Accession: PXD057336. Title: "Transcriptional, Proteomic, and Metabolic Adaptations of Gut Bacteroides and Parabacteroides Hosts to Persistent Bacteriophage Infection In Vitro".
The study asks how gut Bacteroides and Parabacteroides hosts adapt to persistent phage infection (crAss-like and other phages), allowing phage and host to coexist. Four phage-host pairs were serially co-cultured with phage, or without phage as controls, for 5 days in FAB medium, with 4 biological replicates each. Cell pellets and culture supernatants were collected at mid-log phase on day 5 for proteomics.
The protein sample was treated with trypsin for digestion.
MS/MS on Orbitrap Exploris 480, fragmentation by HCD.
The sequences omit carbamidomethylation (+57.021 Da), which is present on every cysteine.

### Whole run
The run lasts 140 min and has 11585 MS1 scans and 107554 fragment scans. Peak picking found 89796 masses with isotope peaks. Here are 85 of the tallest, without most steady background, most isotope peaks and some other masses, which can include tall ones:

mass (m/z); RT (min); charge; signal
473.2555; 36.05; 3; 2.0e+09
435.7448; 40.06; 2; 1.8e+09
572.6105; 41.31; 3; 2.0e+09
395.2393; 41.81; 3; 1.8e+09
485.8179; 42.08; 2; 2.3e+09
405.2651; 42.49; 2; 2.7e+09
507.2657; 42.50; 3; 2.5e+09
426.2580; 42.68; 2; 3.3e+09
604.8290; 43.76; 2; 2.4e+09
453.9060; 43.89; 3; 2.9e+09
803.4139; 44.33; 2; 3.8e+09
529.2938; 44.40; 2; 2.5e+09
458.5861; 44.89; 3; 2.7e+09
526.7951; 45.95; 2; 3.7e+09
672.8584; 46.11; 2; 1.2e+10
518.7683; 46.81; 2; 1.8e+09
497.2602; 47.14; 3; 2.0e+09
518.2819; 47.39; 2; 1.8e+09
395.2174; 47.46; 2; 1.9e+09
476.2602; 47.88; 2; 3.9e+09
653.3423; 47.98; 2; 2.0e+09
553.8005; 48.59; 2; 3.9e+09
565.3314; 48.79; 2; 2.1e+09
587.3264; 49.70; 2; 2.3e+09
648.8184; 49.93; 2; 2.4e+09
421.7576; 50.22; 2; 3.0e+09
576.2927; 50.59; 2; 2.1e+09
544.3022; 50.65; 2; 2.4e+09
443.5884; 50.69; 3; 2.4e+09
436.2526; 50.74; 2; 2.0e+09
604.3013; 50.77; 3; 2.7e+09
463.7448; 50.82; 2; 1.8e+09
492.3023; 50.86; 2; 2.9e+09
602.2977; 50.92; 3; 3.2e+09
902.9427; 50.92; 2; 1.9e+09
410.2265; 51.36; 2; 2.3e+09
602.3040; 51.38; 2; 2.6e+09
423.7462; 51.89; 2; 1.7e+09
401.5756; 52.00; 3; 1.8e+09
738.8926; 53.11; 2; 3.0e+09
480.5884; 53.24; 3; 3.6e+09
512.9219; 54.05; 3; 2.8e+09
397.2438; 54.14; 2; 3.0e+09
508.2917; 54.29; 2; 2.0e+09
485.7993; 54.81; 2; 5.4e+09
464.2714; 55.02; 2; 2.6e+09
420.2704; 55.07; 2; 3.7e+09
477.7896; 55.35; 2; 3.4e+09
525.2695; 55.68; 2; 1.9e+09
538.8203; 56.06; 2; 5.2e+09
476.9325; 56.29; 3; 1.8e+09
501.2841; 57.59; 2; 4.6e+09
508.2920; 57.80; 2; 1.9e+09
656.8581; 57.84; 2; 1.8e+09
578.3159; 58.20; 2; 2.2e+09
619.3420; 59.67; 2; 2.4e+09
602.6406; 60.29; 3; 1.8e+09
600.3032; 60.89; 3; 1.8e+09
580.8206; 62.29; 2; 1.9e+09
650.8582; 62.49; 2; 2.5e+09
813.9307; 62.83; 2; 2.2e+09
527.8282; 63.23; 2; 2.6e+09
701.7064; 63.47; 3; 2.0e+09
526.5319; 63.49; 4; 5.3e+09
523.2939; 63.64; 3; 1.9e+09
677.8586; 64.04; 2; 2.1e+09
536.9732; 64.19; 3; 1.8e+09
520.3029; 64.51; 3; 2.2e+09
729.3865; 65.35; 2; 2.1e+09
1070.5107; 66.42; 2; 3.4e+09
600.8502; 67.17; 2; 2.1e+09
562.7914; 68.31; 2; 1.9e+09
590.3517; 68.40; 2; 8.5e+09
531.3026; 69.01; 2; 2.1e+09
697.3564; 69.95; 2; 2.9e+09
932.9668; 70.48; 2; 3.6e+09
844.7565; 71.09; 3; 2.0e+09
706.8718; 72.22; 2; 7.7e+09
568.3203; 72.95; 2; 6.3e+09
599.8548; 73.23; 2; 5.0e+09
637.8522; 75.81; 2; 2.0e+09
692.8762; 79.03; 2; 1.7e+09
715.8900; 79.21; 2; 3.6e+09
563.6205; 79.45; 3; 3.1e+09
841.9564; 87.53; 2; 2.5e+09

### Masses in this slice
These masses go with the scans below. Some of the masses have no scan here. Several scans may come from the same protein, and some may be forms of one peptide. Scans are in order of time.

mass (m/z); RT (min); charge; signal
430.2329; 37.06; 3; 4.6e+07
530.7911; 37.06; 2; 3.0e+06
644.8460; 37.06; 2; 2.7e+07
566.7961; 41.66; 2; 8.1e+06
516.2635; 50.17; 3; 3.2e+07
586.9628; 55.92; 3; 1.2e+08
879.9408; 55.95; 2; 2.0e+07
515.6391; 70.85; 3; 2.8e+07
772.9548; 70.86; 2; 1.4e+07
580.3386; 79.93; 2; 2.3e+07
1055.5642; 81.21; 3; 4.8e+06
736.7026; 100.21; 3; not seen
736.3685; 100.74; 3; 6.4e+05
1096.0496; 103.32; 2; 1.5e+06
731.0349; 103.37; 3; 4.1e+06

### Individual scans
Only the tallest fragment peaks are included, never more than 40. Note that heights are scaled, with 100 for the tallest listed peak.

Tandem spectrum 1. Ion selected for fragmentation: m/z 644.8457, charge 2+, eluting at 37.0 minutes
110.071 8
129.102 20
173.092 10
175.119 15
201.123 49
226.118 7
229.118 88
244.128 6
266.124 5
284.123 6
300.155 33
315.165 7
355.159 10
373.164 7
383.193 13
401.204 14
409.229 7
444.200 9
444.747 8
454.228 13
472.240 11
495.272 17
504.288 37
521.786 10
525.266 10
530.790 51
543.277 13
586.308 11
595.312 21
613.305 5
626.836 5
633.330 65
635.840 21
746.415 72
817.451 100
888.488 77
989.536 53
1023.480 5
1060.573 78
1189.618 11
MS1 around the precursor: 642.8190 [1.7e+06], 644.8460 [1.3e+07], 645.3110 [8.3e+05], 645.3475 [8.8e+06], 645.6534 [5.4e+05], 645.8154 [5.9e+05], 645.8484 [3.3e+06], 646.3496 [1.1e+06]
Matched peaks:
- 175.119: y1
- 504.288: y5
- 633.330: y6
- 746.415: y7
- 817.451: y8
- 409.229: y8^2
- 888.488: y9
- 444.747: y9^2
- 989.536: y10
- 495.272: y10^2
- 1060.573: y11
- 530.790: y11^2
- 1189.618: y12
- 595.312: y12^2
- 229.118: b2
- 300.155: b3
- 401.204: b4
- 472.240: b5
- 543.277: b6
- 521.786: y11-18^2
- 586.308: y12-18^2
- 383.193: b4-18
- 454.228: b5-18
- 525.266: b6-18
- 201.123: a2
- 635.840: p-18^2
- 173.092: internal-AT
- 226.118: internal-ATA-18
- 244.128: internal-ATA
- 315.165: internal-ATAA
Proposed sequence: VEATAAIEGSGKR
Match probability: 99%
From: ATP synthase gamma chain (atpG, A0AAQ0LN59, Bacteroides intestinalis)

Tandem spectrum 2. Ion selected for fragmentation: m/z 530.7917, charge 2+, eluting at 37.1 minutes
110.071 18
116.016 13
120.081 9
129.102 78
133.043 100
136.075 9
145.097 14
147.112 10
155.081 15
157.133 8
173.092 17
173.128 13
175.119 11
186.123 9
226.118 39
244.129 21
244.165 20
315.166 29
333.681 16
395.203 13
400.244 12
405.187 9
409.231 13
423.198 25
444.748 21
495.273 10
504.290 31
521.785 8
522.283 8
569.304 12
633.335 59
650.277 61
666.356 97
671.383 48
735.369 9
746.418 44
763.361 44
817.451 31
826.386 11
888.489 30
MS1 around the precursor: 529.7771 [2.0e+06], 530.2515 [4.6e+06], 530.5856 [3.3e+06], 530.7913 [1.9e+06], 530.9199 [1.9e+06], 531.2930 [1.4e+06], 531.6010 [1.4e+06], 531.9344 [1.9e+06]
Relative to scan 1, this peptide measures about 228.11 Da lighter. The two peak together, so the shorter may have broken off the longer in the ion source. Shared peaks include that scan's y5, y6, y7, y8, y8^2, y9, y9^2 and y10^2. Moved by the same mass: that scan's b4 to 173.092 (b2 here), b5 to 244.129 (b3 here), b6 to 315.166 (b4 here).
Matched peaks:
- 175.119: y1
- 504.290: y5
- 633.335: y6
- 746.418: y7
- 817.451: y8
- 409.231: y8^2
- 888.489: y9
- 444.748: y9^2
- 495.273: y10^2
- 173.092: b2
- 244.129: b3
- 315.166: b4
- 155.081: b2-18
- 226.118: b3-18
- 145.097: a2
- 521.785: p-18^2
- 522.283: p-17^2
Proposed sequence: ATAAIEGSGKR
Match probability: 99%
From: ATP synthase gamma chain (atpG, A0AAQ0LN59, Bacteroides intestinalis)

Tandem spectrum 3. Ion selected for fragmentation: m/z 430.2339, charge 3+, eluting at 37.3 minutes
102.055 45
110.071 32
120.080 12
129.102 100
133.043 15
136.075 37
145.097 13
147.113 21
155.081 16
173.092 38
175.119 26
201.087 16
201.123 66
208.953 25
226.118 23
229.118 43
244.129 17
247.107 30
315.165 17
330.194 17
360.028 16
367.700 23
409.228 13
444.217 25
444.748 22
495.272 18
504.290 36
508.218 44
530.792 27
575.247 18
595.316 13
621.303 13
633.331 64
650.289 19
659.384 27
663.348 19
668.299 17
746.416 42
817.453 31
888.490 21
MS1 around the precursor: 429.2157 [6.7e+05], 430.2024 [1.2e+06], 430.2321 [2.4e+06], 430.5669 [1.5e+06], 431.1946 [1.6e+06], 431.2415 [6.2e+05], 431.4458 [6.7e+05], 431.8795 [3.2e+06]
The same neutral mass as scan 1, at another charge and at about the same time. The peaks in common include scan 1's y7, y8, y8^2, y9, y9^2, y10^2, y11^2 and y12^2.
Matched peaks:
- 175.119: y1
- 504.290: y5
- 633.331: y6
- 746.416: y7
- 817.453: y8
- 409.228: y8^2
- 888.490: y9
- 444.748: y9^2
- 495.272: y10^2
- 530.792: y11^2
- 595.316: y12^2
- 229.118: b2
- 201.123: a2
- 226.118: internal-ATA-18
- 244.129: internal-ATA
- 315.165: internal-ATAA
- 102.055: E immonium
Proposed sequence: VEATAAIEGSGKR
Match probability: 99%
From: ATP synthase gamma chain (atpG, A0AAQ0LN59, Bacteroides intestinalis)

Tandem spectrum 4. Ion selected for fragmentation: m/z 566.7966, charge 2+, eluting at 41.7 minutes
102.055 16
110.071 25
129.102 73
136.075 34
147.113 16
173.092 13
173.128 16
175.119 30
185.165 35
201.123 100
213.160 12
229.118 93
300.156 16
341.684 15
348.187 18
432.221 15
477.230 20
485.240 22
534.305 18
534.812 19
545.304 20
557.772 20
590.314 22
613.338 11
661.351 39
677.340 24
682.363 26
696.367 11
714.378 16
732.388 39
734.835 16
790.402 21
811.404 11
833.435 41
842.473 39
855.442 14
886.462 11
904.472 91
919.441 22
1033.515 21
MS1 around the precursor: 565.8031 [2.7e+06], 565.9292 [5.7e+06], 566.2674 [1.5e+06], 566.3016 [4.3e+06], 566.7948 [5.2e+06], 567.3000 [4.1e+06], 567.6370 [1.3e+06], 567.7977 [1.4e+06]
Compared with scan 1, this peptide measures about 156.10 Da lighter. Recurring here: that scan's b2 and b3. Moved by the same mass: that scan's y5 to 348.187 (y4 here), y6 to 477.230 (y5 here), y7 to 590.314 (y6 here), y8 to 661.351 (y7 here), y9 to 732.388 (y8 here).
Matched peaks:
- 147.113: y1
- 348.187: y4
- 477.230: y5
- 590.314: y6
- 661.351: y7
- 732.388: y8
- 833.435: y9
- 904.472: y10
- 1033.515: y11
- 229.118: b2
- 300.156: b3
- 129.102: y1-18
- 714.378: y8-18
- 886.462: y10-18
- 201.123: a2
- 173.092: internal-AT
- 102.055: E immonium
Proposed sequence: VEATAAIEGSGK
Match probability: 99%
From: ATP synthase gamma chain (atpG, A0AAQ0LN59, Bacteroides intestinalis)

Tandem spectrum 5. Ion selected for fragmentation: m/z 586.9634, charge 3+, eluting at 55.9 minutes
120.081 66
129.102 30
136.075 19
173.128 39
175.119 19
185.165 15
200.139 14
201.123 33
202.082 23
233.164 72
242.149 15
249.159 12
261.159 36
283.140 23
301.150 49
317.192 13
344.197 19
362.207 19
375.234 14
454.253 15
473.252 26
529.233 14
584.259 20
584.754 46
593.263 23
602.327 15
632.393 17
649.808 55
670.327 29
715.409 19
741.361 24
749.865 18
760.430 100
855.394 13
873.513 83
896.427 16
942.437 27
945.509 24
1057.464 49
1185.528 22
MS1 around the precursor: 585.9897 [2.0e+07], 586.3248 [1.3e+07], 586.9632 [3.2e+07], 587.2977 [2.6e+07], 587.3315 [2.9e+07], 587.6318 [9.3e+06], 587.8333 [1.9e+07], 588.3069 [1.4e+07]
Matched peaks:
- 175.119: y1
- 317.192: y3
- 454.253: y4
- 670.327: y6
- 741.361: y7
- 942.437: y9
- 1057.464: y10
- 529.233: y10^2
- 1185.528: y11
- 593.263: y11^2
- 649.808: y12^2
- 749.865: y14^2
- 261.159: b2
- 362.207: b3
- 584.259: y11-18^2
- 584.754: y11-17^2
- 344.197: b3-18
- 233.164: a2
- 173.128: internal-TV-28
- 201.123: internal-TV
- 242.149: internal-LQ
- 120.081: F immonium
Proposed sequence: LFTVLQDSNASEHAAR
Match probability: 99%
From: ATP synthase gamma chain (atpG, A0AAQ0LN59, Bacteroides intestinalis)
Further peaks fit a co-eluting peptide: NSVIGAGSIVTR, 2+, precursor 587.33. Ions: b2 202.082, b3 301.150, y3 375.234, y8 760.430, y9 873.513

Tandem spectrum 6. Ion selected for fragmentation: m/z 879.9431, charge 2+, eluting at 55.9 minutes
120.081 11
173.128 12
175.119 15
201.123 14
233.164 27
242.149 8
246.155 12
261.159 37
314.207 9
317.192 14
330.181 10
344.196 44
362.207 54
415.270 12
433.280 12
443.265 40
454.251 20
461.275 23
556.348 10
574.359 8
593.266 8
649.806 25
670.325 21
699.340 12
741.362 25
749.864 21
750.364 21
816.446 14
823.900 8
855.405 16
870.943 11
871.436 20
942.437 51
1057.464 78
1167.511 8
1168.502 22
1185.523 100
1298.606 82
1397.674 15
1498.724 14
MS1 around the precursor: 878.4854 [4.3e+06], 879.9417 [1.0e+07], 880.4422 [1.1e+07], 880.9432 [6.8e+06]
Same neutral mass as scan 5, in a different charge state and at about the same time. The peaks in common include that scan's y6, y7, y9, y10, y11, y11^2, y12^2 and y14^2.
Matched peaks:
- 175.119: y1
- 246.155: y2
- 317.192: y3
- 454.251: y4
- 670.325: y6
- 741.362: y7
- 855.405: y8
- 942.437: y9
- 1057.464: y10
- 1185.523: y11
- 593.266: y11^2
- 1298.606: y12
- 649.806: y12^2
- 1397.674: y13
- 699.340: y13^2
- 1498.724: y14
- 749.864: y14^2
- 261.159: b2
- 362.207: b3
- 461.275: b4
- 574.359: b5
- 1167.511: y11-18
- 1168.502: y11-17
- 344.196: b3-18
- 443.265: b4-18
- 556.348: b5-18
- 233.164: a2
- 433.280: a4
- 870.943: p-18^2
- 173.128: internal-TV-28
- 201.123: internal-TV
- 242.149: internal-LQ
- 314.207: internal-TVL
- 120.081: F immonium
- 750.364: y14^2 iso1
Proposed sequence: LFTVLQDSNASEHAAR
Match probability: 99%
From: ATP synthase gamma chain (atpG, A0AAQ0LN59, Bacteroides intestinalis)

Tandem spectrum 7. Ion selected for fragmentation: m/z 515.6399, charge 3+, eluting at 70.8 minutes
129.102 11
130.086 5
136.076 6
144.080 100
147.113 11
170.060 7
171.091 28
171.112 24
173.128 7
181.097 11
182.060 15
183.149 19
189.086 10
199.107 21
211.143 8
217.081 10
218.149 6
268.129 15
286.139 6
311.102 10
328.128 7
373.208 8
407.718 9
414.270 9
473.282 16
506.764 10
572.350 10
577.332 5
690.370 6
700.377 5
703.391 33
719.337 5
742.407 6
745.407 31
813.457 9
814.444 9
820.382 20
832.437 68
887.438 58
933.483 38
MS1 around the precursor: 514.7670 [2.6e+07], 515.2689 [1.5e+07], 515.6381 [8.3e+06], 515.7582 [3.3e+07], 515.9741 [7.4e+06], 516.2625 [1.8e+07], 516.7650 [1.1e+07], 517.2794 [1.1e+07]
Matched peaks:
- 147.113: y1
- 414.270: y4
- 577.332: y5
- 742.407: b7
- 129.102: y1-18
- 130.086: y1-17
- 173.128: a2
- 136.076: Y immonium
Proposed sequence: SLGKENILIYPIGK
Match probability: 90%
From: ATP synthase gamma chain (atpG, A0AAQ0LN59, Bacteroides intestinalis)

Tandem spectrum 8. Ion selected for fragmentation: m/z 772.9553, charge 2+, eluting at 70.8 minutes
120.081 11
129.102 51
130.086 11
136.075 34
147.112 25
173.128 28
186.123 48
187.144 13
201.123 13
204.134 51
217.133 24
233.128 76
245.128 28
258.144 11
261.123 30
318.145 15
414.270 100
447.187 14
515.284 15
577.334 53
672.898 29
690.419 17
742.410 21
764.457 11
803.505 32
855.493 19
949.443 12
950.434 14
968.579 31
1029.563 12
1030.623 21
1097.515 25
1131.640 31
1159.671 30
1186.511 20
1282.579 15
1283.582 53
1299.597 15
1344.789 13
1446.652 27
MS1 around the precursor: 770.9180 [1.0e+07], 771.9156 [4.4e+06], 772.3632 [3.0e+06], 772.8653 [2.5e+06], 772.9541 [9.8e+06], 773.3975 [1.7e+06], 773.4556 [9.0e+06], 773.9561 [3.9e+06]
The same neutral mass as scan 7, in a different charge state and at about the same time. Shared peaks include that scan's b7, y1, y4 and y5.
Matched peaks:
- 147.112: y1
- 204.134: y2
- 414.270: y4
- 577.334: y5
- 690.419: y6
- 803.505: y7
- 1030.623: y9
- 1159.671: y10
- 1344.789: y12
- 672.898: y12^2
- 201.123: b2
- 258.144: b3
- 515.284: b5
- 742.410: b7
- 855.493: b8
- 968.579: b9
- 1131.640: b10
- 129.102: y1-18
- 130.086: y1-17
- 186.123: y2-18
- 173.128: a2
- 233.128: internal-YP-28
- 261.123: internal-YP
- 136.075: Y immonium
Proposed sequence: SLGKENILIYPIGK
Match probability: 99%
From: ATP synthase gamma chain (atpG, A0AAQ0LN59, Bacteroides intestinalis)

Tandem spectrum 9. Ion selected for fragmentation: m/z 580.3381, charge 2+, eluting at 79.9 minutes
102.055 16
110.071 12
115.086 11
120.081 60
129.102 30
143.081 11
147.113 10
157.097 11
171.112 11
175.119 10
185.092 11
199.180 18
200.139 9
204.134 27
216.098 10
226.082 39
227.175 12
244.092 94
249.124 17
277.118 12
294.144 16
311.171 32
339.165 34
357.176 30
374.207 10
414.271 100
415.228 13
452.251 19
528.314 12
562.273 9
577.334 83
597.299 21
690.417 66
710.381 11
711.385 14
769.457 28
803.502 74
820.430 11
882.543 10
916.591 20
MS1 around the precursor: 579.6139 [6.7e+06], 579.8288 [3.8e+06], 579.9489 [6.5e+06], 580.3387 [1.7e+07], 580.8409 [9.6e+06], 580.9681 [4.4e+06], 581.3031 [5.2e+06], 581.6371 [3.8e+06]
Compared with scan 8, the neutral mass is about 385.23 Da lighter. Shared peaks include that scan's y1, y2, y4, y5, y6 and y7. Moved by the same mass: scan 8's b7 to 357.176 (b3 here).
Matched peaks:
- 147.113: y1
- 204.134: y2
- 414.271: y4
- 577.334: y5
- 690.417: y6
- 803.502: y7
- 916.591: y8
- 244.092: b2
- 357.176: b3
- 129.102: y1-18
- 226.082: b2-18
- 339.165: b3-18
- 452.251: b4-18
- 102.055: a1
- 216.098: a2
- 171.112: internal-IG
- 199.180: internal-IL-28
- 227.175: internal-IL
- 374.207: internal-IYP
Proposed sequence: ENILIYPIGK
Match probability: 99%
From: ATP synthase gamma chain (atpG, A0AAQ0LN59, Bacteroides intestinalis)
Further peaks fit a co-eluting peptide: EFIGAIIGPGGK, 2+, precursor 579.83. Ions: b2 277.118, y5 415.228, y6 528.314, y9 769.457, y10 882.543

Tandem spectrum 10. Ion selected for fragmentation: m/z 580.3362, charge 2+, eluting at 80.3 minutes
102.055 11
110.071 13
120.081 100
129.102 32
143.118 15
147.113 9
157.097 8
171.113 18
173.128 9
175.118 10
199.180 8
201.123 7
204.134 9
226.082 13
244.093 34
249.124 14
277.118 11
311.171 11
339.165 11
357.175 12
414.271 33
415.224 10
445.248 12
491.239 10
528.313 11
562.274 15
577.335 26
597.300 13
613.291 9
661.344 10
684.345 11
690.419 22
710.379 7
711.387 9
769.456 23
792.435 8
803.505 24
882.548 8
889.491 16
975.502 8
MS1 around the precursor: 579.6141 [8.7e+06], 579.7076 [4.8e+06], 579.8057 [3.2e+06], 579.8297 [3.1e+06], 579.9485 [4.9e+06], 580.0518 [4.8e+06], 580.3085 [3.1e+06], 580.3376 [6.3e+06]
Same precursor as scan 9 and at about the same time. Recurring here: that scan's b2, b3, y1, y2, y4, y5, y6 and y7.
Matched peaks:
- 147.113: y1
- 204.134: y2
- 414.271: y4
- 577.335: y5
- 690.419: y6
- 803.505: y7
- 244.093: b2
- 357.175: b3
- 129.102: y1-18
- 226.082: b2-18
- 339.165: b3-18
- 102.055: a1
Proposed sequence: ENILIYPIGK
Match probability: 99%
From: ATP synthase gamma chain (atpG, A0AAQ0LN59, Bacteroides intestinalis)
Further peaks fit a co-eluting peptide: FGGAEVFIKPASHGTGVVAGGAMR, 4+, precursor 579.80. Ions: y1 175.118, y5 491.239, y6 562.274, y7 661.344, y11 975.502

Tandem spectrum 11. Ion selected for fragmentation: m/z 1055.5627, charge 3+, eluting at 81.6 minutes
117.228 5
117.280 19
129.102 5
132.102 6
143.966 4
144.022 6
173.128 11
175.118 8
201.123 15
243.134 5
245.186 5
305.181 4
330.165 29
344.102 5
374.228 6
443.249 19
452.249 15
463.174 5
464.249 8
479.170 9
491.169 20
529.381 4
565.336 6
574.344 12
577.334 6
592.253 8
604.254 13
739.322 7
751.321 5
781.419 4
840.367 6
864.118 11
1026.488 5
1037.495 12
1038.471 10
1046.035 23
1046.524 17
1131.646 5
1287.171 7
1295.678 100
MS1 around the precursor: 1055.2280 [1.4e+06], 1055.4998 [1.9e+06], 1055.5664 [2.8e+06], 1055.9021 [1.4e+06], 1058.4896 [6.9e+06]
Matched peaks: -
Proposed sequence: no peptide assigned

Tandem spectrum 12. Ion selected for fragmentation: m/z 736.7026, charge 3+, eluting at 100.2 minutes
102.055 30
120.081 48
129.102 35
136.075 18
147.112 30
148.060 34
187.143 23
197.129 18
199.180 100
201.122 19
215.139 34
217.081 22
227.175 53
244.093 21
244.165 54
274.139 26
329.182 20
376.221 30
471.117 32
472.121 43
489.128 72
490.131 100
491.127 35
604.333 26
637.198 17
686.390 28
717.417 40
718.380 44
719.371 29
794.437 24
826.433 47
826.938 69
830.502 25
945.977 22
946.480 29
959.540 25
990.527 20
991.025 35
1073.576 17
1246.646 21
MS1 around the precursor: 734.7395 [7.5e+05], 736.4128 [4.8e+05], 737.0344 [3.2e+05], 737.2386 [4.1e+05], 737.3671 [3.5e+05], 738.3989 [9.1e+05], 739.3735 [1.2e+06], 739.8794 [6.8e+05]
Matched peaks:
- 147.112: y1
- 604.333: y5
- 717.417: y6
- 830.502: y7
- 959.540: y8
- 1073.576: y9
- 215.139: b2
- 129.102: y1-18
- 197.129: b2-18
- 187.143: a2
- 102.055: E immonium
Proposed sequence: TLAM[+15.9949]QTATDNANELIQDLTK with an M+1 precursor
Match probability: 90%
From: ATP synthase gamma chain (atpG, A0AAQ0LN59, Bacteroides intestinalis)

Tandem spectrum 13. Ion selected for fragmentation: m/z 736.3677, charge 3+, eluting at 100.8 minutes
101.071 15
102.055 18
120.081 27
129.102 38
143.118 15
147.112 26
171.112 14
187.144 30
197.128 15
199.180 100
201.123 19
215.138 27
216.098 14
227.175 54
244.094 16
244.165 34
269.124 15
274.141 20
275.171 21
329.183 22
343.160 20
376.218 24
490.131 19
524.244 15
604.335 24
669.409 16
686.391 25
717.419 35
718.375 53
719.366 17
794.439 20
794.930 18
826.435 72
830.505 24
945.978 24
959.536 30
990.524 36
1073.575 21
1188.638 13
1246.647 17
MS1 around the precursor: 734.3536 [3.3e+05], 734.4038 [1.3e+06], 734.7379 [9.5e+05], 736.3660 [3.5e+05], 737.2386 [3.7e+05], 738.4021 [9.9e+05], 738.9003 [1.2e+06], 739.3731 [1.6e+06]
Matched peaks:
- 147.112: y1
- 604.335: y5
- 717.419: y6
- 830.505: y7
- 959.536: y8
- 1073.575: y9
- 215.138: b2
- 129.102: y1-18
- 197.128: b2-18
- 187.144: a2
- 274.141: internal-TAT
- 101.071: Q immonium
- 102.055: E immonium
Proposed sequence: TLAM[+15.9949]QTATDNANELIQDLTK
Match probability: 90%
From: ATP synthase gamma chain (atpG, A0AAQ0LN59, Bacteroides intestinalis)

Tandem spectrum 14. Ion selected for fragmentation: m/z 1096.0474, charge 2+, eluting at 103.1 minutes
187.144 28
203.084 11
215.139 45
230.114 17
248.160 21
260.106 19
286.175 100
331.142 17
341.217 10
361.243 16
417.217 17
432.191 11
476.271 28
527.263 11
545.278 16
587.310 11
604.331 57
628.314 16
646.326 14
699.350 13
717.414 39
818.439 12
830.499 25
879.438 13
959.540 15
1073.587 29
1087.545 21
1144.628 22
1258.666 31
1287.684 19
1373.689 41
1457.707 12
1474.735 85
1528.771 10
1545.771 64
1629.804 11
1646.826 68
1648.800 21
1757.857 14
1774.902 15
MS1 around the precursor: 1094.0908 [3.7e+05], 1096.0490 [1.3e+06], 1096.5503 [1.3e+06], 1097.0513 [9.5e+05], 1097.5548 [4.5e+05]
Relative to scan 13, the neutral mass is about 16.00 Da lighter. The peaks in common include that scan's b2, y5, y6, y7, y8 and y9.
Matched peaks:
- 248.160: y2
- 361.243: y3
- 476.271: y4
- 604.331: y5
- 717.414: y6
- 830.499: y7
- 959.540: y8
- 1073.587: y9
- 1144.628: y10
- 1258.666: y11
- 1373.689: y12
- 1474.735: y13
- 1545.771: y14
- 1646.826: y15
- 1774.902: y16
- 215.139: b2
- 286.175: b3
- 417.217: b4
- 545.278: b5
- 646.326: b6
- 587.310: y5-17
- 1457.707: y13-17
- 1629.804: y15-17
- 1757.857: y16-17
- 879.438: y16-17^2
- 527.263: b5-18
- 628.314: b6-18
- 699.350: b7-18
- 187.144: a2
- 1087.545: p-17^2
- 203.084: internal-AM
- 230.114: internal-QT
- 260.106: internal-MQ
- 331.142: internal-AMQ
- 432.191: internal-AMQT
Proposed sequence: TLAMQTATDNANELIQDLTK
Match probability: 99%
From: ATP synthase gamma chain (atpG, A0AAQ0LN59, Bacteroides intestinalis)

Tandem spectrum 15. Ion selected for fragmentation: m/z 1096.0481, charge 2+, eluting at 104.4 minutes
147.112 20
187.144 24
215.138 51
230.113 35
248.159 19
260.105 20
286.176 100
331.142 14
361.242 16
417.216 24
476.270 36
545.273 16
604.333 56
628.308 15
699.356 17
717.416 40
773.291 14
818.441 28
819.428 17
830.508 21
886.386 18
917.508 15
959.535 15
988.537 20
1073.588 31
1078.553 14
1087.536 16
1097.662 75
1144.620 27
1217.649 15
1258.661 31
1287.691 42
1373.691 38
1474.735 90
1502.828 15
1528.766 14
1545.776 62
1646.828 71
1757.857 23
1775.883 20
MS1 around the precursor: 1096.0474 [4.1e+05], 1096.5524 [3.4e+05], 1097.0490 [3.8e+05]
The same precursor as scan 14. Shared peaks include that scan's y8, y9, y10, y11, y12, y13, y14 and y15.
Matched peaks:
- 147.112: y1
- 248.159: y2
- 361.242: y3
- 476.270: y4
- 604.333: y5
- 717.416: y6
- 830.508: y7
- 959.535: y8
- 1073.588: y9
- 1144.620: y10
- 1258.661: y11
- 1373.691: y12
- 1474.735: y13
- 1545.776: y14
- 1646.828: y15
- 215.138: b2
- 286.176: b3
- 417.216: b4
- 545.273: b5
- 1528.766: y14-17
- 1757.857: y16-17
- 628.308: b6-18
- 699.356: b7-18
- 187.144: a2
- 1087.536: p-17^2
- 230.113: internal-QT
- 260.105: internal-MQ
- 331.142: internal-AMQ
Proposed sequence: TLAMQTATDNANELIQDLTK
Match probability: 99%
From: ATP synthase gamma chain (atpG, A0AAQ0LN59, Bacteroides intestinalis)

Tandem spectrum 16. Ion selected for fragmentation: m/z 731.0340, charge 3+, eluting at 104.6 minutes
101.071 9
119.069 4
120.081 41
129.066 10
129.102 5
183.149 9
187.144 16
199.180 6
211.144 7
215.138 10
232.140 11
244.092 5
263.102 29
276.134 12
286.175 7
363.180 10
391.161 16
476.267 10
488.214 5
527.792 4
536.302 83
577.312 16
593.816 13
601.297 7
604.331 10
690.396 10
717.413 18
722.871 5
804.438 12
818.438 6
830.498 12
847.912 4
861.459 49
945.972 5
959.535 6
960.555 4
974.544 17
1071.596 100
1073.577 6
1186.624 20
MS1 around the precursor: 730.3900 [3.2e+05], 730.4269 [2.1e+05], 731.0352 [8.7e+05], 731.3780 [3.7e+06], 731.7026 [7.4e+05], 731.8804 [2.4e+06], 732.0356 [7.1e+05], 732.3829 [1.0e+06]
The same neutral mass as scan 14, at another charge. The peaks in common include that scan's b2, b3, y4, y5, y6, y7, y8 and y9.
Matched peaks:
- 476.267: y4
- 604.331: y5
- 717.413: y6
- 830.498: y7
- 959.535: y8
- 1073.577: y9
- 215.138: b2
- 286.175: b3
- 129.102: y1-18
- 187.144: a2
- 101.071: Q immonium
Proposed sequence: TLAMQTATDNANELIQDLTK
Match probability: 90%
From: ATP synthase gamma chain (atpG, A0AAQ0LN59, Bacteroides intestinalis)
Further peaks fit a co-eluting peptide: GAFDPLGNLTLMGR, 2+, precursor 731.38. Ions: b2 129.066, y2 232.140, b3 276.134, y3 363.180, b4 391.161, b5 488.214, y5 577.312, b6 601.297, y6 690.396, y7 804.438, y8 861.459, y9 974.544, y10 1071.596, y11 1186.624

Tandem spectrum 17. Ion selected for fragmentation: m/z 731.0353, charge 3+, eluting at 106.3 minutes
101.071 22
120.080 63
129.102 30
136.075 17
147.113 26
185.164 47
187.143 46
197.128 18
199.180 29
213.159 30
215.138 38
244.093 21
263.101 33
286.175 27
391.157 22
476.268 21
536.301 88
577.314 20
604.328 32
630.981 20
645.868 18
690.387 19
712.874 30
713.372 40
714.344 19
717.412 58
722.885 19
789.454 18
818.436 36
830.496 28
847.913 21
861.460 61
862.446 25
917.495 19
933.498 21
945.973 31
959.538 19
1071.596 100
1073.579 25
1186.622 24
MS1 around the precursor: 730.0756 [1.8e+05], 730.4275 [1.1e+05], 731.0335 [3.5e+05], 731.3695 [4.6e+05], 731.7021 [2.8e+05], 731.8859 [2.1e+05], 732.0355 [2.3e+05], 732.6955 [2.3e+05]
Same neutral mass as scan 15, at another charge, but 2 min later. Shared peaks include that scan's b3, y1, y4, y5, y6, y7, y8 and y9.
Matched peaks:
- 147.113: y1
- 476.268: y4
- 604.328: y5
- 717.412: y6
- 830.496: y7
- 959.538: y8
- 1073.579: y9
- 215.138: b2
- 286.175: b3
- 129.102: y1-18
- 197.128: b2-18
- 187.143: a2
- 101.071: Q immonium
Proposed sequence: TLAMQTATDNANELIQDLTK
Match probability: 90%
From: ATP synthase gamma chain (atpG, A0AAQ0LN59, Bacteroides intestinalis)
Further peaks fit a co-eluting peptide: GAFDPLGNLTLMGR, 2+, precursor 731.37. Ions: b4 391.157, y5 577.314, y8 861.460, y10 1071.596, y11 1186.622

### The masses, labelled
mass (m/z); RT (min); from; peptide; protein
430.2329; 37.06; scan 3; VEATAAIEGSGKR; atpG
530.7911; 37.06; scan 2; ATAAIEGSGKR; atpG
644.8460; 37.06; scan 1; VEATAAIEGSGKR; atpG
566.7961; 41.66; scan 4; VEATAAIEGSGK; atpG
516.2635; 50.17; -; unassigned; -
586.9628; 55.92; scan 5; LFTVLQDSNASEHAAR; atpG
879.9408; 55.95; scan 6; LFTVLQDSNASEHAAR; atpG
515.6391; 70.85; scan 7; SLGKENILIYPIGK; atpG
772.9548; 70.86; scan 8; SLGKENILIYPIGK; atpG
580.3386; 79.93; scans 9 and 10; ENILIYPIGK; atpG
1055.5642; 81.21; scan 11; unassigned; -
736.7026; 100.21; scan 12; TLAM[+15.9949]QTATDNANELIQDLTK with an M+1 precursor; atpG
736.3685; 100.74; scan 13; TLAM[+15.9949]QTATDNANELIQDLTK; atpG
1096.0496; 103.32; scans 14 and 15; TLAMQTATDNANELIQDLTK; atpG
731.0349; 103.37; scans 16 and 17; TLAMQTATDNANELIQDLTK; atpG

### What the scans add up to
- Scans 1, 2, 3, 4, 5, 6, 7, 8, 9, 10, 12, 13, 14, 15, 16 and 17: 7 peptides of ATP synthase gamma chain (atpG, A0AAQ0LN59, Bacteroides intestinalis). These scans cover residues 108-121, 197-209 and 237-272 of its 295 residues.